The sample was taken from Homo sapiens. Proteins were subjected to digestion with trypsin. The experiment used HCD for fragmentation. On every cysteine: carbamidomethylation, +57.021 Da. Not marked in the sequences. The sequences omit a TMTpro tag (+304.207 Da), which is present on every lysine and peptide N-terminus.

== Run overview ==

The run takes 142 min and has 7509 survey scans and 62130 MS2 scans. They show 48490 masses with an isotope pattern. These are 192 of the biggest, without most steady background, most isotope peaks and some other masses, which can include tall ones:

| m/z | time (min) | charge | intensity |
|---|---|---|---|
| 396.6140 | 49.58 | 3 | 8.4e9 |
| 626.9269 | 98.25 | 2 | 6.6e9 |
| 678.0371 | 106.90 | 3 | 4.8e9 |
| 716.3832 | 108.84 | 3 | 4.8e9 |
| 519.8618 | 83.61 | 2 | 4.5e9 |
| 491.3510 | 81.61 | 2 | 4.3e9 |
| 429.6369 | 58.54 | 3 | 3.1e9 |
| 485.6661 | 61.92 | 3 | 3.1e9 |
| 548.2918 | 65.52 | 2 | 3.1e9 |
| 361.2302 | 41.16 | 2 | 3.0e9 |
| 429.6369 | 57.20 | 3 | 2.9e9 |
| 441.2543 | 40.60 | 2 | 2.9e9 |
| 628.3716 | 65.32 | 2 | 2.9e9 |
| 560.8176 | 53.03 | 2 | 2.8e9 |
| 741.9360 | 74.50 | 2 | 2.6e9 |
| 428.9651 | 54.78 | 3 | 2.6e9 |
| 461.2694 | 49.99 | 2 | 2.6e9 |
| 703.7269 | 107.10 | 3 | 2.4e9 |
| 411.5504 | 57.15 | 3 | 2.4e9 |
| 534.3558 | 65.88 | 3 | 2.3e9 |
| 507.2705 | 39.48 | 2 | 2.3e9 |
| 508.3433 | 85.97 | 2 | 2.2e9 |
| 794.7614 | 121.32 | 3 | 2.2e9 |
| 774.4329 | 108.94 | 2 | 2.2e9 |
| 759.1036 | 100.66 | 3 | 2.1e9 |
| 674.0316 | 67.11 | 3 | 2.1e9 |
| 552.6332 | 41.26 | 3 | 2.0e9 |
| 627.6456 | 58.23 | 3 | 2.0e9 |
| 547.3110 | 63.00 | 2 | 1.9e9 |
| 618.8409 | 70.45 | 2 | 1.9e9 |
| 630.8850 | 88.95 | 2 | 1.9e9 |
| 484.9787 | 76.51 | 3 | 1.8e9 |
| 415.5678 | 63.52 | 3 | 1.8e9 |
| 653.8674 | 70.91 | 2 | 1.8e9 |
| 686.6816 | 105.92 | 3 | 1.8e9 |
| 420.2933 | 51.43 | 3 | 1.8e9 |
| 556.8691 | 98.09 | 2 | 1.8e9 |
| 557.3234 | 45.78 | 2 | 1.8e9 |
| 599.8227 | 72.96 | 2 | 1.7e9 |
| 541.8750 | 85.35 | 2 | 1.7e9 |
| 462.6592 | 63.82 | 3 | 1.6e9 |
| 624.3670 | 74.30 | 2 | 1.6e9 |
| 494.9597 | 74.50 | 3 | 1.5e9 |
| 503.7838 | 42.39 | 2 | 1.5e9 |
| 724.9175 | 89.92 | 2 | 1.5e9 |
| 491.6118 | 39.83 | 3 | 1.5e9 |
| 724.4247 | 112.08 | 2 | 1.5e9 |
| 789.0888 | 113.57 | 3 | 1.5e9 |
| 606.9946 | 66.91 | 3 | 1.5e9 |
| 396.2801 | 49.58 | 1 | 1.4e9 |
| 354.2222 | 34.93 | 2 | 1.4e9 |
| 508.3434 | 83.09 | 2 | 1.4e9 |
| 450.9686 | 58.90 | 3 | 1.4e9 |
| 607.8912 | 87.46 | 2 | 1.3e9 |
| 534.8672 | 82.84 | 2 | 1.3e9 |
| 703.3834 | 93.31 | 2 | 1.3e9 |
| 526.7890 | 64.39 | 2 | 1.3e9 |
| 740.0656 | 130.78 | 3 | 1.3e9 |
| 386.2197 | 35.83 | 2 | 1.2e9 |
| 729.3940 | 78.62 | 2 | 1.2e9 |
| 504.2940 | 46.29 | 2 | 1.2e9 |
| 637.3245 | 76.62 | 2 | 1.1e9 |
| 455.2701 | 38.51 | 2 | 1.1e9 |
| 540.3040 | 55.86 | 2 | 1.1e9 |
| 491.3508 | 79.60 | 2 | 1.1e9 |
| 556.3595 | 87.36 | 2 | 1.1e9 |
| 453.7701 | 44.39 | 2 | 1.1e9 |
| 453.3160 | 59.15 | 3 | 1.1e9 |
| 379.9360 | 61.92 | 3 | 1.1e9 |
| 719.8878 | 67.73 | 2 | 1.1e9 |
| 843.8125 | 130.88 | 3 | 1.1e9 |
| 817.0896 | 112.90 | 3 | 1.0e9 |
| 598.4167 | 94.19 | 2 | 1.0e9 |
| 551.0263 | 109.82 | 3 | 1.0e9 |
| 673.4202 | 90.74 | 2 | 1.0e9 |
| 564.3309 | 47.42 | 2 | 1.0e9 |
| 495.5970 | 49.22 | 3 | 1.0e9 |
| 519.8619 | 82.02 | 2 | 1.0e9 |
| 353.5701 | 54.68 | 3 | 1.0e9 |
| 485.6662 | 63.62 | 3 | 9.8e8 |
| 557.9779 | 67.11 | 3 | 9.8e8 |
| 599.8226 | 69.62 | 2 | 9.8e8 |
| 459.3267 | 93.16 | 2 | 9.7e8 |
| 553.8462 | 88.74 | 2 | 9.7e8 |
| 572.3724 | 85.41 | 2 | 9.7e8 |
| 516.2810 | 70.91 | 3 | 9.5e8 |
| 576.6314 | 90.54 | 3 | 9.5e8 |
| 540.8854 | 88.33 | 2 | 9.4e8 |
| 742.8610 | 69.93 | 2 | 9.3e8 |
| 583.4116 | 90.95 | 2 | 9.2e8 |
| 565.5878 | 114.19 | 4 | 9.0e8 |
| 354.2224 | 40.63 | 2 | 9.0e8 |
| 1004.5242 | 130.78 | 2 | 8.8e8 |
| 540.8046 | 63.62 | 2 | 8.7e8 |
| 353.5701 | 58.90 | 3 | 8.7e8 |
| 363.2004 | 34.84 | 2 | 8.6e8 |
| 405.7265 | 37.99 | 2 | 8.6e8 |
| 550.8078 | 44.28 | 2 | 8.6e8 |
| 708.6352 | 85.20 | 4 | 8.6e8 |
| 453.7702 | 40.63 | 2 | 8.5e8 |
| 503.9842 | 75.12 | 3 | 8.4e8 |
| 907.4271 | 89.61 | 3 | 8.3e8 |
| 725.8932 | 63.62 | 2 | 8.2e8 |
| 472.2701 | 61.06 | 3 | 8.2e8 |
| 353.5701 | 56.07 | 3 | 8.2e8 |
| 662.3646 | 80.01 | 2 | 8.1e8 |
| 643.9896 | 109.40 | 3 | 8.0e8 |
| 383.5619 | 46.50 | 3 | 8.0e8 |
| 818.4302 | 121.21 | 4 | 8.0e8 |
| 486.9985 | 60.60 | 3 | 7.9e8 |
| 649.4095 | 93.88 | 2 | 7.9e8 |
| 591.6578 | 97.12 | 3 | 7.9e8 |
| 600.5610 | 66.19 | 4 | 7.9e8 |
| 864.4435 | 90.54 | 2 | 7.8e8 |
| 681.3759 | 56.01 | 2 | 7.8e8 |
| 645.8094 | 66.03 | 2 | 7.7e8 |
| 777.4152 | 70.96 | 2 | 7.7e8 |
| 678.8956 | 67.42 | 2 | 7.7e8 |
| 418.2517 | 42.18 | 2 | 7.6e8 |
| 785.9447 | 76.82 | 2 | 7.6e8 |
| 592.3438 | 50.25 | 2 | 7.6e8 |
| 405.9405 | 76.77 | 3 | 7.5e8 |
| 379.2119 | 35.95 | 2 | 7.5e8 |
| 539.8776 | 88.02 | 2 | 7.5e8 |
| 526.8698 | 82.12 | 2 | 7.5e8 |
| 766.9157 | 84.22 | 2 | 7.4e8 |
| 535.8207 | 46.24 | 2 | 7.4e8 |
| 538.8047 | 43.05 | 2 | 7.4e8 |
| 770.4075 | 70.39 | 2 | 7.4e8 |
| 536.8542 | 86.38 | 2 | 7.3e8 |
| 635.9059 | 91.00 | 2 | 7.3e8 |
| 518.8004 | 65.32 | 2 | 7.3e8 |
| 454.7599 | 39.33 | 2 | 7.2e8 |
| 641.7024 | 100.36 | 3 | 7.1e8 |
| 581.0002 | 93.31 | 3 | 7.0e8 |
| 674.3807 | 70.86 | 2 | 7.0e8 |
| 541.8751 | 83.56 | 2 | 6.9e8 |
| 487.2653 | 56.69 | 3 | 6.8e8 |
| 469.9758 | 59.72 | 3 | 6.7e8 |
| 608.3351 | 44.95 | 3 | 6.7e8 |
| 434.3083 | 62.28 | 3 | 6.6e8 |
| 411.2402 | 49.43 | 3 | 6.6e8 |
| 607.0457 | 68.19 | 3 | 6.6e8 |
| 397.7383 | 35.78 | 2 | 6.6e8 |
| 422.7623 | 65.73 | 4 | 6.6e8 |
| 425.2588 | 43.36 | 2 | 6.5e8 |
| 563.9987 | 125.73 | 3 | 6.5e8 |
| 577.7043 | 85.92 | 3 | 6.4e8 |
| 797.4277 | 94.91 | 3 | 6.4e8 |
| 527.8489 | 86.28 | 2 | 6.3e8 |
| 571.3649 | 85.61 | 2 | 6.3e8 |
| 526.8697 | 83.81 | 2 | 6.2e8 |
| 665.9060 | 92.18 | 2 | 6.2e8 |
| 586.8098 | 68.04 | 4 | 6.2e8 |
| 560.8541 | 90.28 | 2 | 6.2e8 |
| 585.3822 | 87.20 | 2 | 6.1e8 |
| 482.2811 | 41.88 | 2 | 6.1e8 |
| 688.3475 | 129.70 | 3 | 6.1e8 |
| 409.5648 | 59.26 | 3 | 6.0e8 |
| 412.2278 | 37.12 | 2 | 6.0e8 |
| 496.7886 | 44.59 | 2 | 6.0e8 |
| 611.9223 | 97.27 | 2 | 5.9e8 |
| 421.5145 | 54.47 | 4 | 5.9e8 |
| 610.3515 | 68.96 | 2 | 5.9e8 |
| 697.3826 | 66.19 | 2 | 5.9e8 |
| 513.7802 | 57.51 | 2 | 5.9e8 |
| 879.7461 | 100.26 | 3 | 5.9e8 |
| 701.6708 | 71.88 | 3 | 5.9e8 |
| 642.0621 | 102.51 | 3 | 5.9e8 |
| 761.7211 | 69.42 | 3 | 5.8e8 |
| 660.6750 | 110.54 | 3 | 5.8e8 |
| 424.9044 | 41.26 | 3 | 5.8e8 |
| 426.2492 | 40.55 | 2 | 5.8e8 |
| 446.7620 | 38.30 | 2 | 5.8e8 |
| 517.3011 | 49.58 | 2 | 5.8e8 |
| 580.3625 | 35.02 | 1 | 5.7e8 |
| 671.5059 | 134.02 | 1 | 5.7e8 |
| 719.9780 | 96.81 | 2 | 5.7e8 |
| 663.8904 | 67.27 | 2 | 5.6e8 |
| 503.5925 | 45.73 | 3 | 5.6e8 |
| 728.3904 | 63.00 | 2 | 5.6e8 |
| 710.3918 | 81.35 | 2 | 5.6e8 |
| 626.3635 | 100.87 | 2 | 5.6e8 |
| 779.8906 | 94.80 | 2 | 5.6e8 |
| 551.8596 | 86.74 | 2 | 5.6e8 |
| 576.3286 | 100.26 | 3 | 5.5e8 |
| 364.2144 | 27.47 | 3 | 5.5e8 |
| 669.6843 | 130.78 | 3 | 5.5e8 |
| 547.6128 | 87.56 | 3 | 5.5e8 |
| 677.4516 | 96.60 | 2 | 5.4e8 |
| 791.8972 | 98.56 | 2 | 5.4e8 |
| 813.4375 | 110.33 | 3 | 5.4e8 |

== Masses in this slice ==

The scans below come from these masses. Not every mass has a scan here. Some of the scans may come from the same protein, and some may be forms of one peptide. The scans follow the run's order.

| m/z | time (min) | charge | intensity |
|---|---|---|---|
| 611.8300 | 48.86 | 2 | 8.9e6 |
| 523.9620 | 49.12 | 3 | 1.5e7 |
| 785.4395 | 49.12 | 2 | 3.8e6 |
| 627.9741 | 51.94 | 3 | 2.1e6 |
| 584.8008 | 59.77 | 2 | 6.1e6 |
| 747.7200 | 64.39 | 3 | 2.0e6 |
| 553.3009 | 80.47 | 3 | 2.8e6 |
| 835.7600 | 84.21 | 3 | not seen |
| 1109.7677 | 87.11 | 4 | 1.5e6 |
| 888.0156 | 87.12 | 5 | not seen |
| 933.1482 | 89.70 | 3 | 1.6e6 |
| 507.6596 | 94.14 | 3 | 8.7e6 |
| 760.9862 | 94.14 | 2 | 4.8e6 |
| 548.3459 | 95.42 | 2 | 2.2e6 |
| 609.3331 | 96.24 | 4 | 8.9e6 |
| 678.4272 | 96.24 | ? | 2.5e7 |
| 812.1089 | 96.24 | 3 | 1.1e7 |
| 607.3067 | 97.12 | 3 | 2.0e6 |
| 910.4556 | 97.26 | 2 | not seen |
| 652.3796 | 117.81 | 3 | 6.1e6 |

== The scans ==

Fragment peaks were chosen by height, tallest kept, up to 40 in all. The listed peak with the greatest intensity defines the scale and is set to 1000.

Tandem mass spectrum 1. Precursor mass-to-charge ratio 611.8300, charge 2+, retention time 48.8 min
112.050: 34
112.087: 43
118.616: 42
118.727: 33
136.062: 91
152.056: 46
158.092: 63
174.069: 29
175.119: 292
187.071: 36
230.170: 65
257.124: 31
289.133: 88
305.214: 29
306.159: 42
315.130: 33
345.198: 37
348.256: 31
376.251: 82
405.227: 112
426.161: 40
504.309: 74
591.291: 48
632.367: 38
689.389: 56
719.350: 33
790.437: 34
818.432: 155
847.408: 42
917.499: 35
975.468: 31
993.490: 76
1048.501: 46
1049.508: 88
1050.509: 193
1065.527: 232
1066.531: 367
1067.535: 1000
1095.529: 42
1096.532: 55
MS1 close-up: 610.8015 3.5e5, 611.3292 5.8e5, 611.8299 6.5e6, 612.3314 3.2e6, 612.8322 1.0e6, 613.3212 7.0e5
Proposed sequence: AQQGEVMR (99%)
Source protein: Exportin-5 (XPO5, Q9HAV4)
Assignments:
  175.119 y1+
  306.159 y2+
  405.227 y3+
  591.291 y5+
  719.350 y6+
  847.408 y7+
  376.251 b1+
  504.309 b2+
  632.367 b3+
  689.389 b4+
  818.432 b5+
  917.499 b6+
  158.092 y1-NH3+
  289.133 y2-NH3+
  348.256 a1+
  790.437 a5+
  315.130 internal QGE
  112.087 imm R-NH3
  305.214 whole tag

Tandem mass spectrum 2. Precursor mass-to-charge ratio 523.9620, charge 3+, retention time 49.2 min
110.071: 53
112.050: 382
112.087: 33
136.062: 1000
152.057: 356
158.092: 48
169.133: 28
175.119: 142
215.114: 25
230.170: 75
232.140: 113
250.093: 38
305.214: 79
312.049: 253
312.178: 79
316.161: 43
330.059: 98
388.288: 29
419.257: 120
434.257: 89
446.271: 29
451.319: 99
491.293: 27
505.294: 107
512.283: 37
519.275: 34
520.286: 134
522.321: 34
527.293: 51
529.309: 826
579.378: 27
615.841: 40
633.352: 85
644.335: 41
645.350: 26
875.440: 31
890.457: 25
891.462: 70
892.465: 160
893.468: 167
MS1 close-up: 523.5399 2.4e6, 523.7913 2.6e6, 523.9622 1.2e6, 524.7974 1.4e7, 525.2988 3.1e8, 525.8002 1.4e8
Proposed sequence: EAQQETQK (90%)
Source protein: SH3 domain-binding protein 5-like (SH3BP5L, Q7L8J4)
Assignments:
  451.319 y1+
  579.378 y2+
  434.257 b1+
  505.294 b2+
  633.352 b3+
  890.457 b5+
  305.214 whole tag

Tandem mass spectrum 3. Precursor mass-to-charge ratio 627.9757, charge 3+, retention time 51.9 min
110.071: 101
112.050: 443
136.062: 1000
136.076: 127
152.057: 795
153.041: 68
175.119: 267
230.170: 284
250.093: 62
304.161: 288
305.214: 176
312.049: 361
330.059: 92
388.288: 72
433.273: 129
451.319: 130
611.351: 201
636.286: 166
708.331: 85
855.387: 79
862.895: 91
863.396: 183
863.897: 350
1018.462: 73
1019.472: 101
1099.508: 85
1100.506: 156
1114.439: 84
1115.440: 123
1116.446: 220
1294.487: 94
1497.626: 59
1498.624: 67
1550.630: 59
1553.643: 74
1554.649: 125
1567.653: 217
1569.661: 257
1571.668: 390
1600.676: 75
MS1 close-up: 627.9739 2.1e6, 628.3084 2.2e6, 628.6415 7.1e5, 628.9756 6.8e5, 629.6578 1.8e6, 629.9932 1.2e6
Proposed sequence: QCDREYDCK (90%)
Source protein: Low-density lipoprotein receptor (LDLR, P01130)
Assignments:
  451.319 y1+
  611.351 y2+
  433.273 b1+
  708.331 b3+
  636.286 b7++
  136.076 imm Y
  305.214 whole tag

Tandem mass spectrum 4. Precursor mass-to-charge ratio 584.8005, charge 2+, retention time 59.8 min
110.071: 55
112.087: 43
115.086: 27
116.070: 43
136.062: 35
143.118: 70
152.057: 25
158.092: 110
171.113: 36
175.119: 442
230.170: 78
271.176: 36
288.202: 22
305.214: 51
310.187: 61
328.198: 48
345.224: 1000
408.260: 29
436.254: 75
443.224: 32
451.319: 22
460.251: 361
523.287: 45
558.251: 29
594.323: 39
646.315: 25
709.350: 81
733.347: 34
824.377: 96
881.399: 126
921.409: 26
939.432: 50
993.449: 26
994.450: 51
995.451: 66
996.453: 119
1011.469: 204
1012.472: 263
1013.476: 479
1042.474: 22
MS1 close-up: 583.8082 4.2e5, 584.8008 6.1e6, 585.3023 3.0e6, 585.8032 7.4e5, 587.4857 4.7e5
Proposed sequence: MSADDGIR (99%)
Source protein: Beta-2-syntrophin (SNTB2, Q13425)
Assignments:
  175.119 y1+
  288.202 y2+
  345.224 y3+
  460.251 y4+
  646.315 y6+
  733.347 y7+
  436.254 b1+
  523.287 b2+
  594.323 b3+
  709.350 b4+
  824.377 b5+
  881.399 b6+
  158.092 y1-NH3+
  271.176 y2-NH3+
  328.198 y3-NH3+
  443.224 y4-NH3+
  558.251 y5-NH3+
  408.260 a1+
  143.118 internal GI-CO
  171.113 internal GI
  112.087 imm R-NH3
  305.214 whole tag

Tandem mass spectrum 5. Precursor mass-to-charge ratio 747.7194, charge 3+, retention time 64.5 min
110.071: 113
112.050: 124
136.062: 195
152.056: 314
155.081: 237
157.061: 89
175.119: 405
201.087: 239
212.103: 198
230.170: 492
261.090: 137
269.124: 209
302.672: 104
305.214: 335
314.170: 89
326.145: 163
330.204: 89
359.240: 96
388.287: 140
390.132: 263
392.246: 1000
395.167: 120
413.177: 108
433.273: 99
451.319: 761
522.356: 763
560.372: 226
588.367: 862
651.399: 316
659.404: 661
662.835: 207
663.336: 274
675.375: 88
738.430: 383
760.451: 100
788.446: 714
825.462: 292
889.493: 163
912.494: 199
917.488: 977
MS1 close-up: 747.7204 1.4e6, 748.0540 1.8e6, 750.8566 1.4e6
Proposed sequence: SPVAEEPGGGGSSSSEAK (99%)
Source protein: SH3 domain-binding protein 5-like (SH3BP5L, Q7L8J4)
Assignments:
  451.319 y1+
  522.356 y2+
  651.399 y3+
  738.430 y4+
  825.462 y5+
  912.494 y6+
  662.835 y12++
  392.246 b1+
  588.367 b3+
  659.404 b4+
  788.446 b5+
  917.488 b6+
  560.372 a3+
  760.451 a5+
  889.493 a6+
  155.081 internal PG
  201.087 internal AE
  212.103 internal PGG
  269.124 internal PGGG
  326.145 internal PGGGG
  413.177 internal PGGGGS
  305.214 whole tag
  663.336 y12++ isotope

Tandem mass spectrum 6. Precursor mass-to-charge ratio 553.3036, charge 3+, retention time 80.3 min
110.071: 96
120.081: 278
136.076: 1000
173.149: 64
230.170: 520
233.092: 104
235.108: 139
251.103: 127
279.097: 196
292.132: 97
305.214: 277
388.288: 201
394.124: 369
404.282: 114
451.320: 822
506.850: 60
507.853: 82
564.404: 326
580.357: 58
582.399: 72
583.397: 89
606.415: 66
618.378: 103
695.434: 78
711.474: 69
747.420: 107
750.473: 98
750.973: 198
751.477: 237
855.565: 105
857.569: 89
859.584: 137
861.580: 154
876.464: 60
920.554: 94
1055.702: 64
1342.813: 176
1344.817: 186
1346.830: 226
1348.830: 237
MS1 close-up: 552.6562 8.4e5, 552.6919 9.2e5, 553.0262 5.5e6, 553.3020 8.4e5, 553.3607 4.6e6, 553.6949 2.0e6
Proposed sequence: VVDEEAMEK (99%)
Source protein: Bifunctional peptidase and (3S)-lysyl hydroxylase JMJD7 (JMJD7, P0C870) (or a close relative)
Assignments:
  451.320 y1+
  580.357 y2+
  404.282 b1+
  618.378 b3+
  747.420 b4+
  876.464 b5+
  305.214 whole tag

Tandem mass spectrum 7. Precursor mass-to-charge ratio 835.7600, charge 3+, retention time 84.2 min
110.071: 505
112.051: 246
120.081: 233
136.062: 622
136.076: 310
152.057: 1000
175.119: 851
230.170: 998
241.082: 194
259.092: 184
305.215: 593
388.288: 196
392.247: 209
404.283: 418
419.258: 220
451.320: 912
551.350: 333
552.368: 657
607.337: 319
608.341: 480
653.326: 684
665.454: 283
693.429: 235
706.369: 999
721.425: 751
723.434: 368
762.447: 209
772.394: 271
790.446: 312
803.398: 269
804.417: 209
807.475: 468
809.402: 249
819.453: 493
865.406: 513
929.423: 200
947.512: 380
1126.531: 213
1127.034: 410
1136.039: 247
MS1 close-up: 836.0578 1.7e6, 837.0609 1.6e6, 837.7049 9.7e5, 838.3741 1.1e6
Proposed sequence: NATDLQNSSMSEEELTK (90%)
Source protein: Peroxisomal biogenesis factor 19 (PEX19, P40855)
Assignments:
  451.320 y1+
  552.368 y2+
  665.454 y3+
  419.258 b1+
  706.369 b4+
  819.453 b5+
  947.512 b6+
  305.215 whole tag

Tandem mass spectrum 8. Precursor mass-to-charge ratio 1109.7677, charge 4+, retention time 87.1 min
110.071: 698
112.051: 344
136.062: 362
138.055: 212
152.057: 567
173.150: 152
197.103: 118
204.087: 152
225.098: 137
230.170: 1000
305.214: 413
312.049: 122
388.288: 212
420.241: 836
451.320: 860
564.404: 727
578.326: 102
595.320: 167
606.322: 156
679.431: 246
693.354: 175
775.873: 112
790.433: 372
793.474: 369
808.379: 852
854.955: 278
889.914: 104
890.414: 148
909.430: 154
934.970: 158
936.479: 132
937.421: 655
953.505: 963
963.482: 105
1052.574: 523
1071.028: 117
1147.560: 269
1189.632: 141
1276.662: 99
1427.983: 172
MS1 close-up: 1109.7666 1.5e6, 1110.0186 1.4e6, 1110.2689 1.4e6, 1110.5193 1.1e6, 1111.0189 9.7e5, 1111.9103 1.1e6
Proposed sequence: DWSDEPIKECGTNECLDNNGGCSHVCNDLK (99%)
Source protein: Low-density lipoprotein receptor (LDLR, P01130)
Assignments:
  451.320 y1+
  564.404 y2+
  679.431 y3+
  793.474 y4+
  953.505 y5+
  1052.574 y6+
  1189.632 y7+
  595.320 y7++
  1276.662 y8+
  775.873 y11++
  889.914 y13++
  420.241 b1+
  606.322 b2+
  693.354 b3+
  808.379 b4+
  937.421 b5+
  1147.560 b7+
  790.433 b8++
  854.955 b9++
  934.970 b10++
  963.482 b11++
  1071.028 b13++
  936.479 y5-NH3+
  578.326 a2+
  909.430 a5+
  197.103 internal SH-CO
  225.098 internal SH
  110.071 imm H
  305.214 whole tag
  890.414 y13++ isotope

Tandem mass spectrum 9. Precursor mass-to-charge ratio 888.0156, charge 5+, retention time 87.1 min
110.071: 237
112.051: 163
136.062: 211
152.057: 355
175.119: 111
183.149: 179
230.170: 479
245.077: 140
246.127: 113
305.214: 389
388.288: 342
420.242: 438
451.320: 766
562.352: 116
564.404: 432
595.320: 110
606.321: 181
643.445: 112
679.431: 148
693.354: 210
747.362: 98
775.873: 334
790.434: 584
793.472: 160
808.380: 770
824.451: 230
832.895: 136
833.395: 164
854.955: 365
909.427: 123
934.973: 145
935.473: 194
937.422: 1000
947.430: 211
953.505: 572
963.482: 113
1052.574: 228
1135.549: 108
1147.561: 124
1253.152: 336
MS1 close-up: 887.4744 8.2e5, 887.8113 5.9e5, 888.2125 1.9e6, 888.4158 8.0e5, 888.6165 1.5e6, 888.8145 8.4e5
Same neutral mass as scan 8, in a different charge state and at about the same time. Shared peaks include scan 8's y1+, y2+, y3+, y4+, y5+, y6+, y7++ and y11++.
Proposed sequence: DWSDEPIKECGTNECLDNNGGCSHVCNDLK (99%)
Source protein: Low-density lipoprotein receptor (LDLR, P01130)
Assignments:
  451.320 y1+
  564.404 y2+
  679.431 y3+
  793.472 y4+
  953.505 y5+
  1052.574 y6+
  595.320 y7++
  747.362 y10++
  775.873 y11++
  832.895 y12++
  947.430 y14++
  420.242 b1+
  606.321 b2+
  693.354 b3+
  808.380 b4+
  937.422 b5+
  1147.561 b7+
  790.434 b8++
  854.955 b9++
  934.973 b10++
  963.482 b11++
  1135.549 b14++
  909.427 a5+
  245.077 internal DE
  562.352 internal KE
  643.445 internal PIK
  110.071 imm H
  305.214 whole tag
  833.395 y12++ isotope
  935.473 b10++ isotope

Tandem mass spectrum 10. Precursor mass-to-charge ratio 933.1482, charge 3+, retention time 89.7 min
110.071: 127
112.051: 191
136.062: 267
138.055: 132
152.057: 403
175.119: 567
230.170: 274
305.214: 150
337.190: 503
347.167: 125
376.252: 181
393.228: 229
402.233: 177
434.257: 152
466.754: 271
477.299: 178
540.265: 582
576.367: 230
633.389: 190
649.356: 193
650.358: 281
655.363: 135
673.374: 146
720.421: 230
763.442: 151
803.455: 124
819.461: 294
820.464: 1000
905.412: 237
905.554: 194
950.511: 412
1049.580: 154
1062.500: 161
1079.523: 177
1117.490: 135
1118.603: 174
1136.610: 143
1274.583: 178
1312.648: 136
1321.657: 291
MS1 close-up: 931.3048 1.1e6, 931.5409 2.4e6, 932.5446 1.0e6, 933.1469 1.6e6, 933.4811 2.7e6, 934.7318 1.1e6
Proposed sequence: ATVGSTEVSVAVTPDGYADAVRGDR (99%)
Source protein: Bifunctional peptidase and (3S)-lysyl hydroxylase JMJD7 (JMJD7, P0C870) (or a close relative)
Assignments:
  175.119 y1+
  347.167 y3+
  673.374 y6+
  337.190 y6++
  1079.523 y10+
  540.265 y10++
  376.252 b1+
  477.299 b2+
  576.367 b3+
  633.389 b4+
  720.421 b5+
  950.511 b7+
  1049.580 b8+
  1136.610 b9+
  655.363 y6-H2O+
  1062.500 y10-NH3+
  1274.583 y12-NH3+
  803.455 b6-H2O+
  1118.603 b9-H2O+
  305.214 whole tag

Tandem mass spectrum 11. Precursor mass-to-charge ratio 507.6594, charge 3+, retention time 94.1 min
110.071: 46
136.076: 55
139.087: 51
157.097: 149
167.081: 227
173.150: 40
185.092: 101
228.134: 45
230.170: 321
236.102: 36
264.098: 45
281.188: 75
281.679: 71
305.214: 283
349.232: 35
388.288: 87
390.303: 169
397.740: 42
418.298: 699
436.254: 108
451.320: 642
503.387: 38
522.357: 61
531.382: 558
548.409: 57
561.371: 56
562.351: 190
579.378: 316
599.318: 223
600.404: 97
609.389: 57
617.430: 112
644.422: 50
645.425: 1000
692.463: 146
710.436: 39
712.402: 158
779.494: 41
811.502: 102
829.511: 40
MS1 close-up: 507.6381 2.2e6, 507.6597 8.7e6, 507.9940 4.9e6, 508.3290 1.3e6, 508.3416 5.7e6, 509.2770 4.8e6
Proposed sequence: LLNPSLQK (99%)
Source protein: Exportin-5 (XPO5, Q9HAV4)
Assignments:
  451.320 y1+
  579.378 y2+
  692.463 y3+
  779.494 y4+
  418.298 b1+
  531.382 b2+
  645.425 b3+
  829.511 b5+
  561.371 y2-H2O+
  562.351 y2-NH3+
  281.679 y2-NH3++
  811.502 b5-H2O+
  390.303 a1+
  503.387 a2+
  617.430 a3+
  157.097 internal PS-CO
  167.081 internal PS-H2O
  185.092 internal PS
  228.134 internal LN
  305.214 whole tag

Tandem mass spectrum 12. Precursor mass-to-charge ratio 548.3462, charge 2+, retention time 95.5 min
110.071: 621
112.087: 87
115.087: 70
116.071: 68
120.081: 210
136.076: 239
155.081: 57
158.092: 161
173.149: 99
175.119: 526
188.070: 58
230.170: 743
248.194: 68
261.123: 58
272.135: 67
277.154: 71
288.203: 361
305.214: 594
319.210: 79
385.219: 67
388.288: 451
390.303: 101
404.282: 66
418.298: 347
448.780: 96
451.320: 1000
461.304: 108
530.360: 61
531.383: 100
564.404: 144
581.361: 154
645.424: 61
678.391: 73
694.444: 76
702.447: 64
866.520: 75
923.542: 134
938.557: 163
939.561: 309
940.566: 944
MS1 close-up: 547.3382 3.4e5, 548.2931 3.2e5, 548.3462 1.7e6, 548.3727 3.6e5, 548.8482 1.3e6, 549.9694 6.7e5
Proposed sequence: IYILGGR (35%); else other (65%)
Source protein: Kelch repeat and BTB domain-containing protein 6 (KBTBD6, Q86V97) (or a close relative), if the peptide is right
Assignments:
  175.119 y1+
  678.391 y6+
  418.298 b1+
  581.361 b2+
  694.444 b3+
  158.092 y1-NH3+
  272.135 y3-NH3+
  385.219 y4-NH3+
  390.303 a1+
  112.087 imm R-NH3
  136.076 imm Y
  305.214 whole tag

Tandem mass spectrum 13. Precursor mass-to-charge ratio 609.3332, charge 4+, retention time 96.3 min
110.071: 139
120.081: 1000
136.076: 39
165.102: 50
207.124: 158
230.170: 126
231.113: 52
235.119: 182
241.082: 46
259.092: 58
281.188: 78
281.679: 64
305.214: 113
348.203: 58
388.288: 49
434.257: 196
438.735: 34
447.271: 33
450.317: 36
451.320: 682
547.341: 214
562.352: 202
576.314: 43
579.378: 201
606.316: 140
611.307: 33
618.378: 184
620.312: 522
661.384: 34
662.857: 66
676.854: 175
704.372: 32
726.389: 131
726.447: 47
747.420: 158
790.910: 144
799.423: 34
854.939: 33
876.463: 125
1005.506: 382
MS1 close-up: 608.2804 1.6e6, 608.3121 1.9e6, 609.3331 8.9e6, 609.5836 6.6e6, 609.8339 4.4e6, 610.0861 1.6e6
Proposed sequence: ELAEEEPHLVEQFQK (99%)
Source protein: Peroxisomal biogenesis factor 19 (PEX19, P40855)
Assignments:
  451.320 y1+
  579.378 y2+
  726.447 y3+
  606.316 y12+++
  434.257 b1+
  547.341 b2+
  618.378 b3+
  747.420 b4+
  876.463 b5+
  1005.506 b6+
  620.312 b8++
  676.854 b9++
  726.389 b10++
  790.910 b11++
  854.939 b12++
  562.352 y2-NH3+
  281.679 y2-NH3++
  611.307 b8-H2O++
  207.124 internal PH-CO
  235.119 internal PH
  241.082 internal EE-H2O
  259.092 internal EE
  348.203 internal PHL
  447.271 internal PHLV
  576.314 internal PHLVE
  704.372 internal PHLVEQ
  110.071 imm H
  120.081 imm F
  305.214 whole tag

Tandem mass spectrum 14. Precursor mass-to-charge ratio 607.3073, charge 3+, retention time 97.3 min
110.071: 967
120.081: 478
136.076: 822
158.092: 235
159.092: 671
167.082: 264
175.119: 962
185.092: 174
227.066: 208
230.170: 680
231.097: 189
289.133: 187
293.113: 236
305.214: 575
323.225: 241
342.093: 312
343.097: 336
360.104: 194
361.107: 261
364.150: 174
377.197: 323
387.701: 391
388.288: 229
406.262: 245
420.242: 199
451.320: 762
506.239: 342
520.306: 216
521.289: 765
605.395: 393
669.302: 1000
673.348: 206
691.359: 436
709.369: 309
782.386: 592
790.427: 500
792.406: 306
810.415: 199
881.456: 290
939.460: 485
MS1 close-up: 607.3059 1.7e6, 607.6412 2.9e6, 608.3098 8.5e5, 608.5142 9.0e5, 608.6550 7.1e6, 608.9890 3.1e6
Proposed sequence: TDSTTEVIYEAMR (99%)
Source protein: DCC-interacting protein 13-beta (APPL2, Q8NEU8)
Assignments:
  175.119 y1+
  377.197 y3+
  506.239 y4+
  669.302 y5+
  782.386 y6+
  881.456 y7+
  406.262 b1+
  521.289 b2+
  709.369 b4+
  810.415 b5+
  939.460 b6+
  158.092 y1-NH3+
  289.133 y2-NH3+
  691.359 b4-H2O+
  792.406 b5-H2O+
  231.097 internal TE
  293.113 internal YE
  364.150 internal YEA
  136.076 imm Y
  305.214 whole tag

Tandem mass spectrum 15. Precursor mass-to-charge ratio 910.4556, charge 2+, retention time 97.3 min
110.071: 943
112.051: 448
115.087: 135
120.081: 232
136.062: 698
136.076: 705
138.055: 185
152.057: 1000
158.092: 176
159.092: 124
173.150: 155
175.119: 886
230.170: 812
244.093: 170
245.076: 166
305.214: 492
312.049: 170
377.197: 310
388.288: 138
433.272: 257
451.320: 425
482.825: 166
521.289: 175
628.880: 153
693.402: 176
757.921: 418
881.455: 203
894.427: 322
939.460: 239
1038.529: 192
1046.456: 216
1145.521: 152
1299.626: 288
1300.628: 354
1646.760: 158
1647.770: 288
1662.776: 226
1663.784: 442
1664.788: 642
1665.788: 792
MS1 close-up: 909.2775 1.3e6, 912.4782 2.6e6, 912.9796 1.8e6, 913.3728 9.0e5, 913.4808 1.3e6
Same neutral mass as scan 14, at another charge and at about the same time. The peaks in common include that scan's b2+, b6+, y1+, y3+ and y7+.
Proposed sequence: TDSTTEVIYEAMR (90%)
Source protein: DCC-interacting protein 13-beta (APPL2, Q8NEU8)
Assignments:
  175.119 y1+
  377.197 y3+
  881.455 y7+
  1299.626 y11+
  521.289 b2+
  939.460 b6+
  1038.529 b7+
  158.092 y1-NH3+
  136.076 imm Y
  305.214 whole tag
  1300.628 y11+ isotope

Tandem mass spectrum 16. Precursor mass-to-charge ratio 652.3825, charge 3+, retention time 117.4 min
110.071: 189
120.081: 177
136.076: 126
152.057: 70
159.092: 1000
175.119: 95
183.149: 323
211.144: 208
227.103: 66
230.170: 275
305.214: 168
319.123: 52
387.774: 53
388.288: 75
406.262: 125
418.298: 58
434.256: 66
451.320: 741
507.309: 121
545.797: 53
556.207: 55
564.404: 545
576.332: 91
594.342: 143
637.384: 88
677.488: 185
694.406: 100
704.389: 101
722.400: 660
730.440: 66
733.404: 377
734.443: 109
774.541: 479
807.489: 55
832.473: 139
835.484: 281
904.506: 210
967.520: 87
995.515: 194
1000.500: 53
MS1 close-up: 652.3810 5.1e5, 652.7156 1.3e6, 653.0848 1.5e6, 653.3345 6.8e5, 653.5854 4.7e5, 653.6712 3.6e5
Proposed sequence: TTSQLCWPLLK (99%)
Source protein: Exportin-5 (XPO5, Q9HAV4)
Assignments:
  451.320 y1+
  564.404 y2+
  677.488 y3+
  774.541 y4+
  387.774 y4++
  406.262 b1+
  507.309 b2+
  594.342 b3+
  722.400 b4+
  835.484 b5+
  995.515 b6+
  576.332 b3-H2O+
  704.389 b4-H2O+
  694.406 a4+
  807.489 a5+
  967.520 a6+
  183.149 internal PL-CO
  211.144 internal PL
  159.092 imm W
  305.214 whole tag

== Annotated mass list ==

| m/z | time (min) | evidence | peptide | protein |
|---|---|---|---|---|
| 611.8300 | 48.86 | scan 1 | AQQGEVMR | XPO5 |
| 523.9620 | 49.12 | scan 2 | EAQQETQK | SH3BP5L |
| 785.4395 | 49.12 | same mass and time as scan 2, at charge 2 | EAQQETQK | SH3BP5L |
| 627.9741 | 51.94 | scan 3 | QCDREYDCK | LDLR |
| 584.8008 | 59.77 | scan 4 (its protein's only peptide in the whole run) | MSADDGIR | SNTB2 (rests on one peptide) |
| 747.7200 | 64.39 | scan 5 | SPVAEEPGGGGSSSSEAK | SH3BP5L |
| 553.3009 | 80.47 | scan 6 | VVDEEAMEK | JMJD7 (or a close relative) |
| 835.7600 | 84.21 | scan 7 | NATDLQNSSMSEEELTK | PEX19 |
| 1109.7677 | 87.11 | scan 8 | DWSDEPIKECGTNECLDNNGGCSHVCNDLK | LDLR |
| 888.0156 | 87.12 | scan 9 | DWSDEPIKECGTNECLDNNGGCSHVCNDLK | LDLR |
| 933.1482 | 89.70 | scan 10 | ATVGSTEVSVAVTPDGYADAVRGDR | JMJD7 (or a close relative) |
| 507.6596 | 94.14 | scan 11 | LLNPSLQK | XPO5 |
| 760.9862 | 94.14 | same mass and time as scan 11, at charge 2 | LLNPSLQK | XPO5 |
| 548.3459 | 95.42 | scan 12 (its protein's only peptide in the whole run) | IYILGGR (only a guess) | KBTBD6 (or a close relative), if the peptide is right (rests on one peptide) |
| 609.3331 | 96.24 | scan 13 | ELAEEEPHLVEQFQK | PEX19 |
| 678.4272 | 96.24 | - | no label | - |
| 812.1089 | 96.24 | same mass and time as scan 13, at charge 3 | ELAEEEPHLVEQFQK | PEX19 |
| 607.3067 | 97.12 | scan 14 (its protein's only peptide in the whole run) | TDSTTEVIYEAMR | APPL2 (rests on one peptide) |
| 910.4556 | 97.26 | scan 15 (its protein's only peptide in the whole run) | TDSTTEVIYEAMR | APPL2 (rests on one peptide) |
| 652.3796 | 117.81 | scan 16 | TTSQLCWPLLK | XPO5 |

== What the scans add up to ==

- Scans 1, 11 and 16: 3 peptides of Exportin-5 (XPO5, Q9HAV4). These scans cover residues 441-448, 1047-1057 and 1133-1140 of its 1204 residues.
- Scans 2 and 5: 2 peptides of SH3 domain-binding protein 5-like (SH3BP5L, Q7L8J4). These scans cover residues 30-47 and 125-132 of its 393 residues.
- Scans 3, 8 and 9: 2 peptides of Low-density lipoprotein receptor (LDLR, P01130). These scans cover residues 254-262 and 304-333 of its 860 residues.
- Scans 6 and 10: 2 peptides of Bifunctional peptidase and (3S)-lysyl hydroxylase JMJD7 (JMJD7, P0C870). These scans cover residues 74-98 and 226-234 of its 316 residues. Each could also come from a close relative.
- Scans 7 and 13: 2 peptides of Peroxisomal biogenesis factor 19 (PEX19, P40855). These scans cover residues 93-107 and 139-155 of its 299 residues.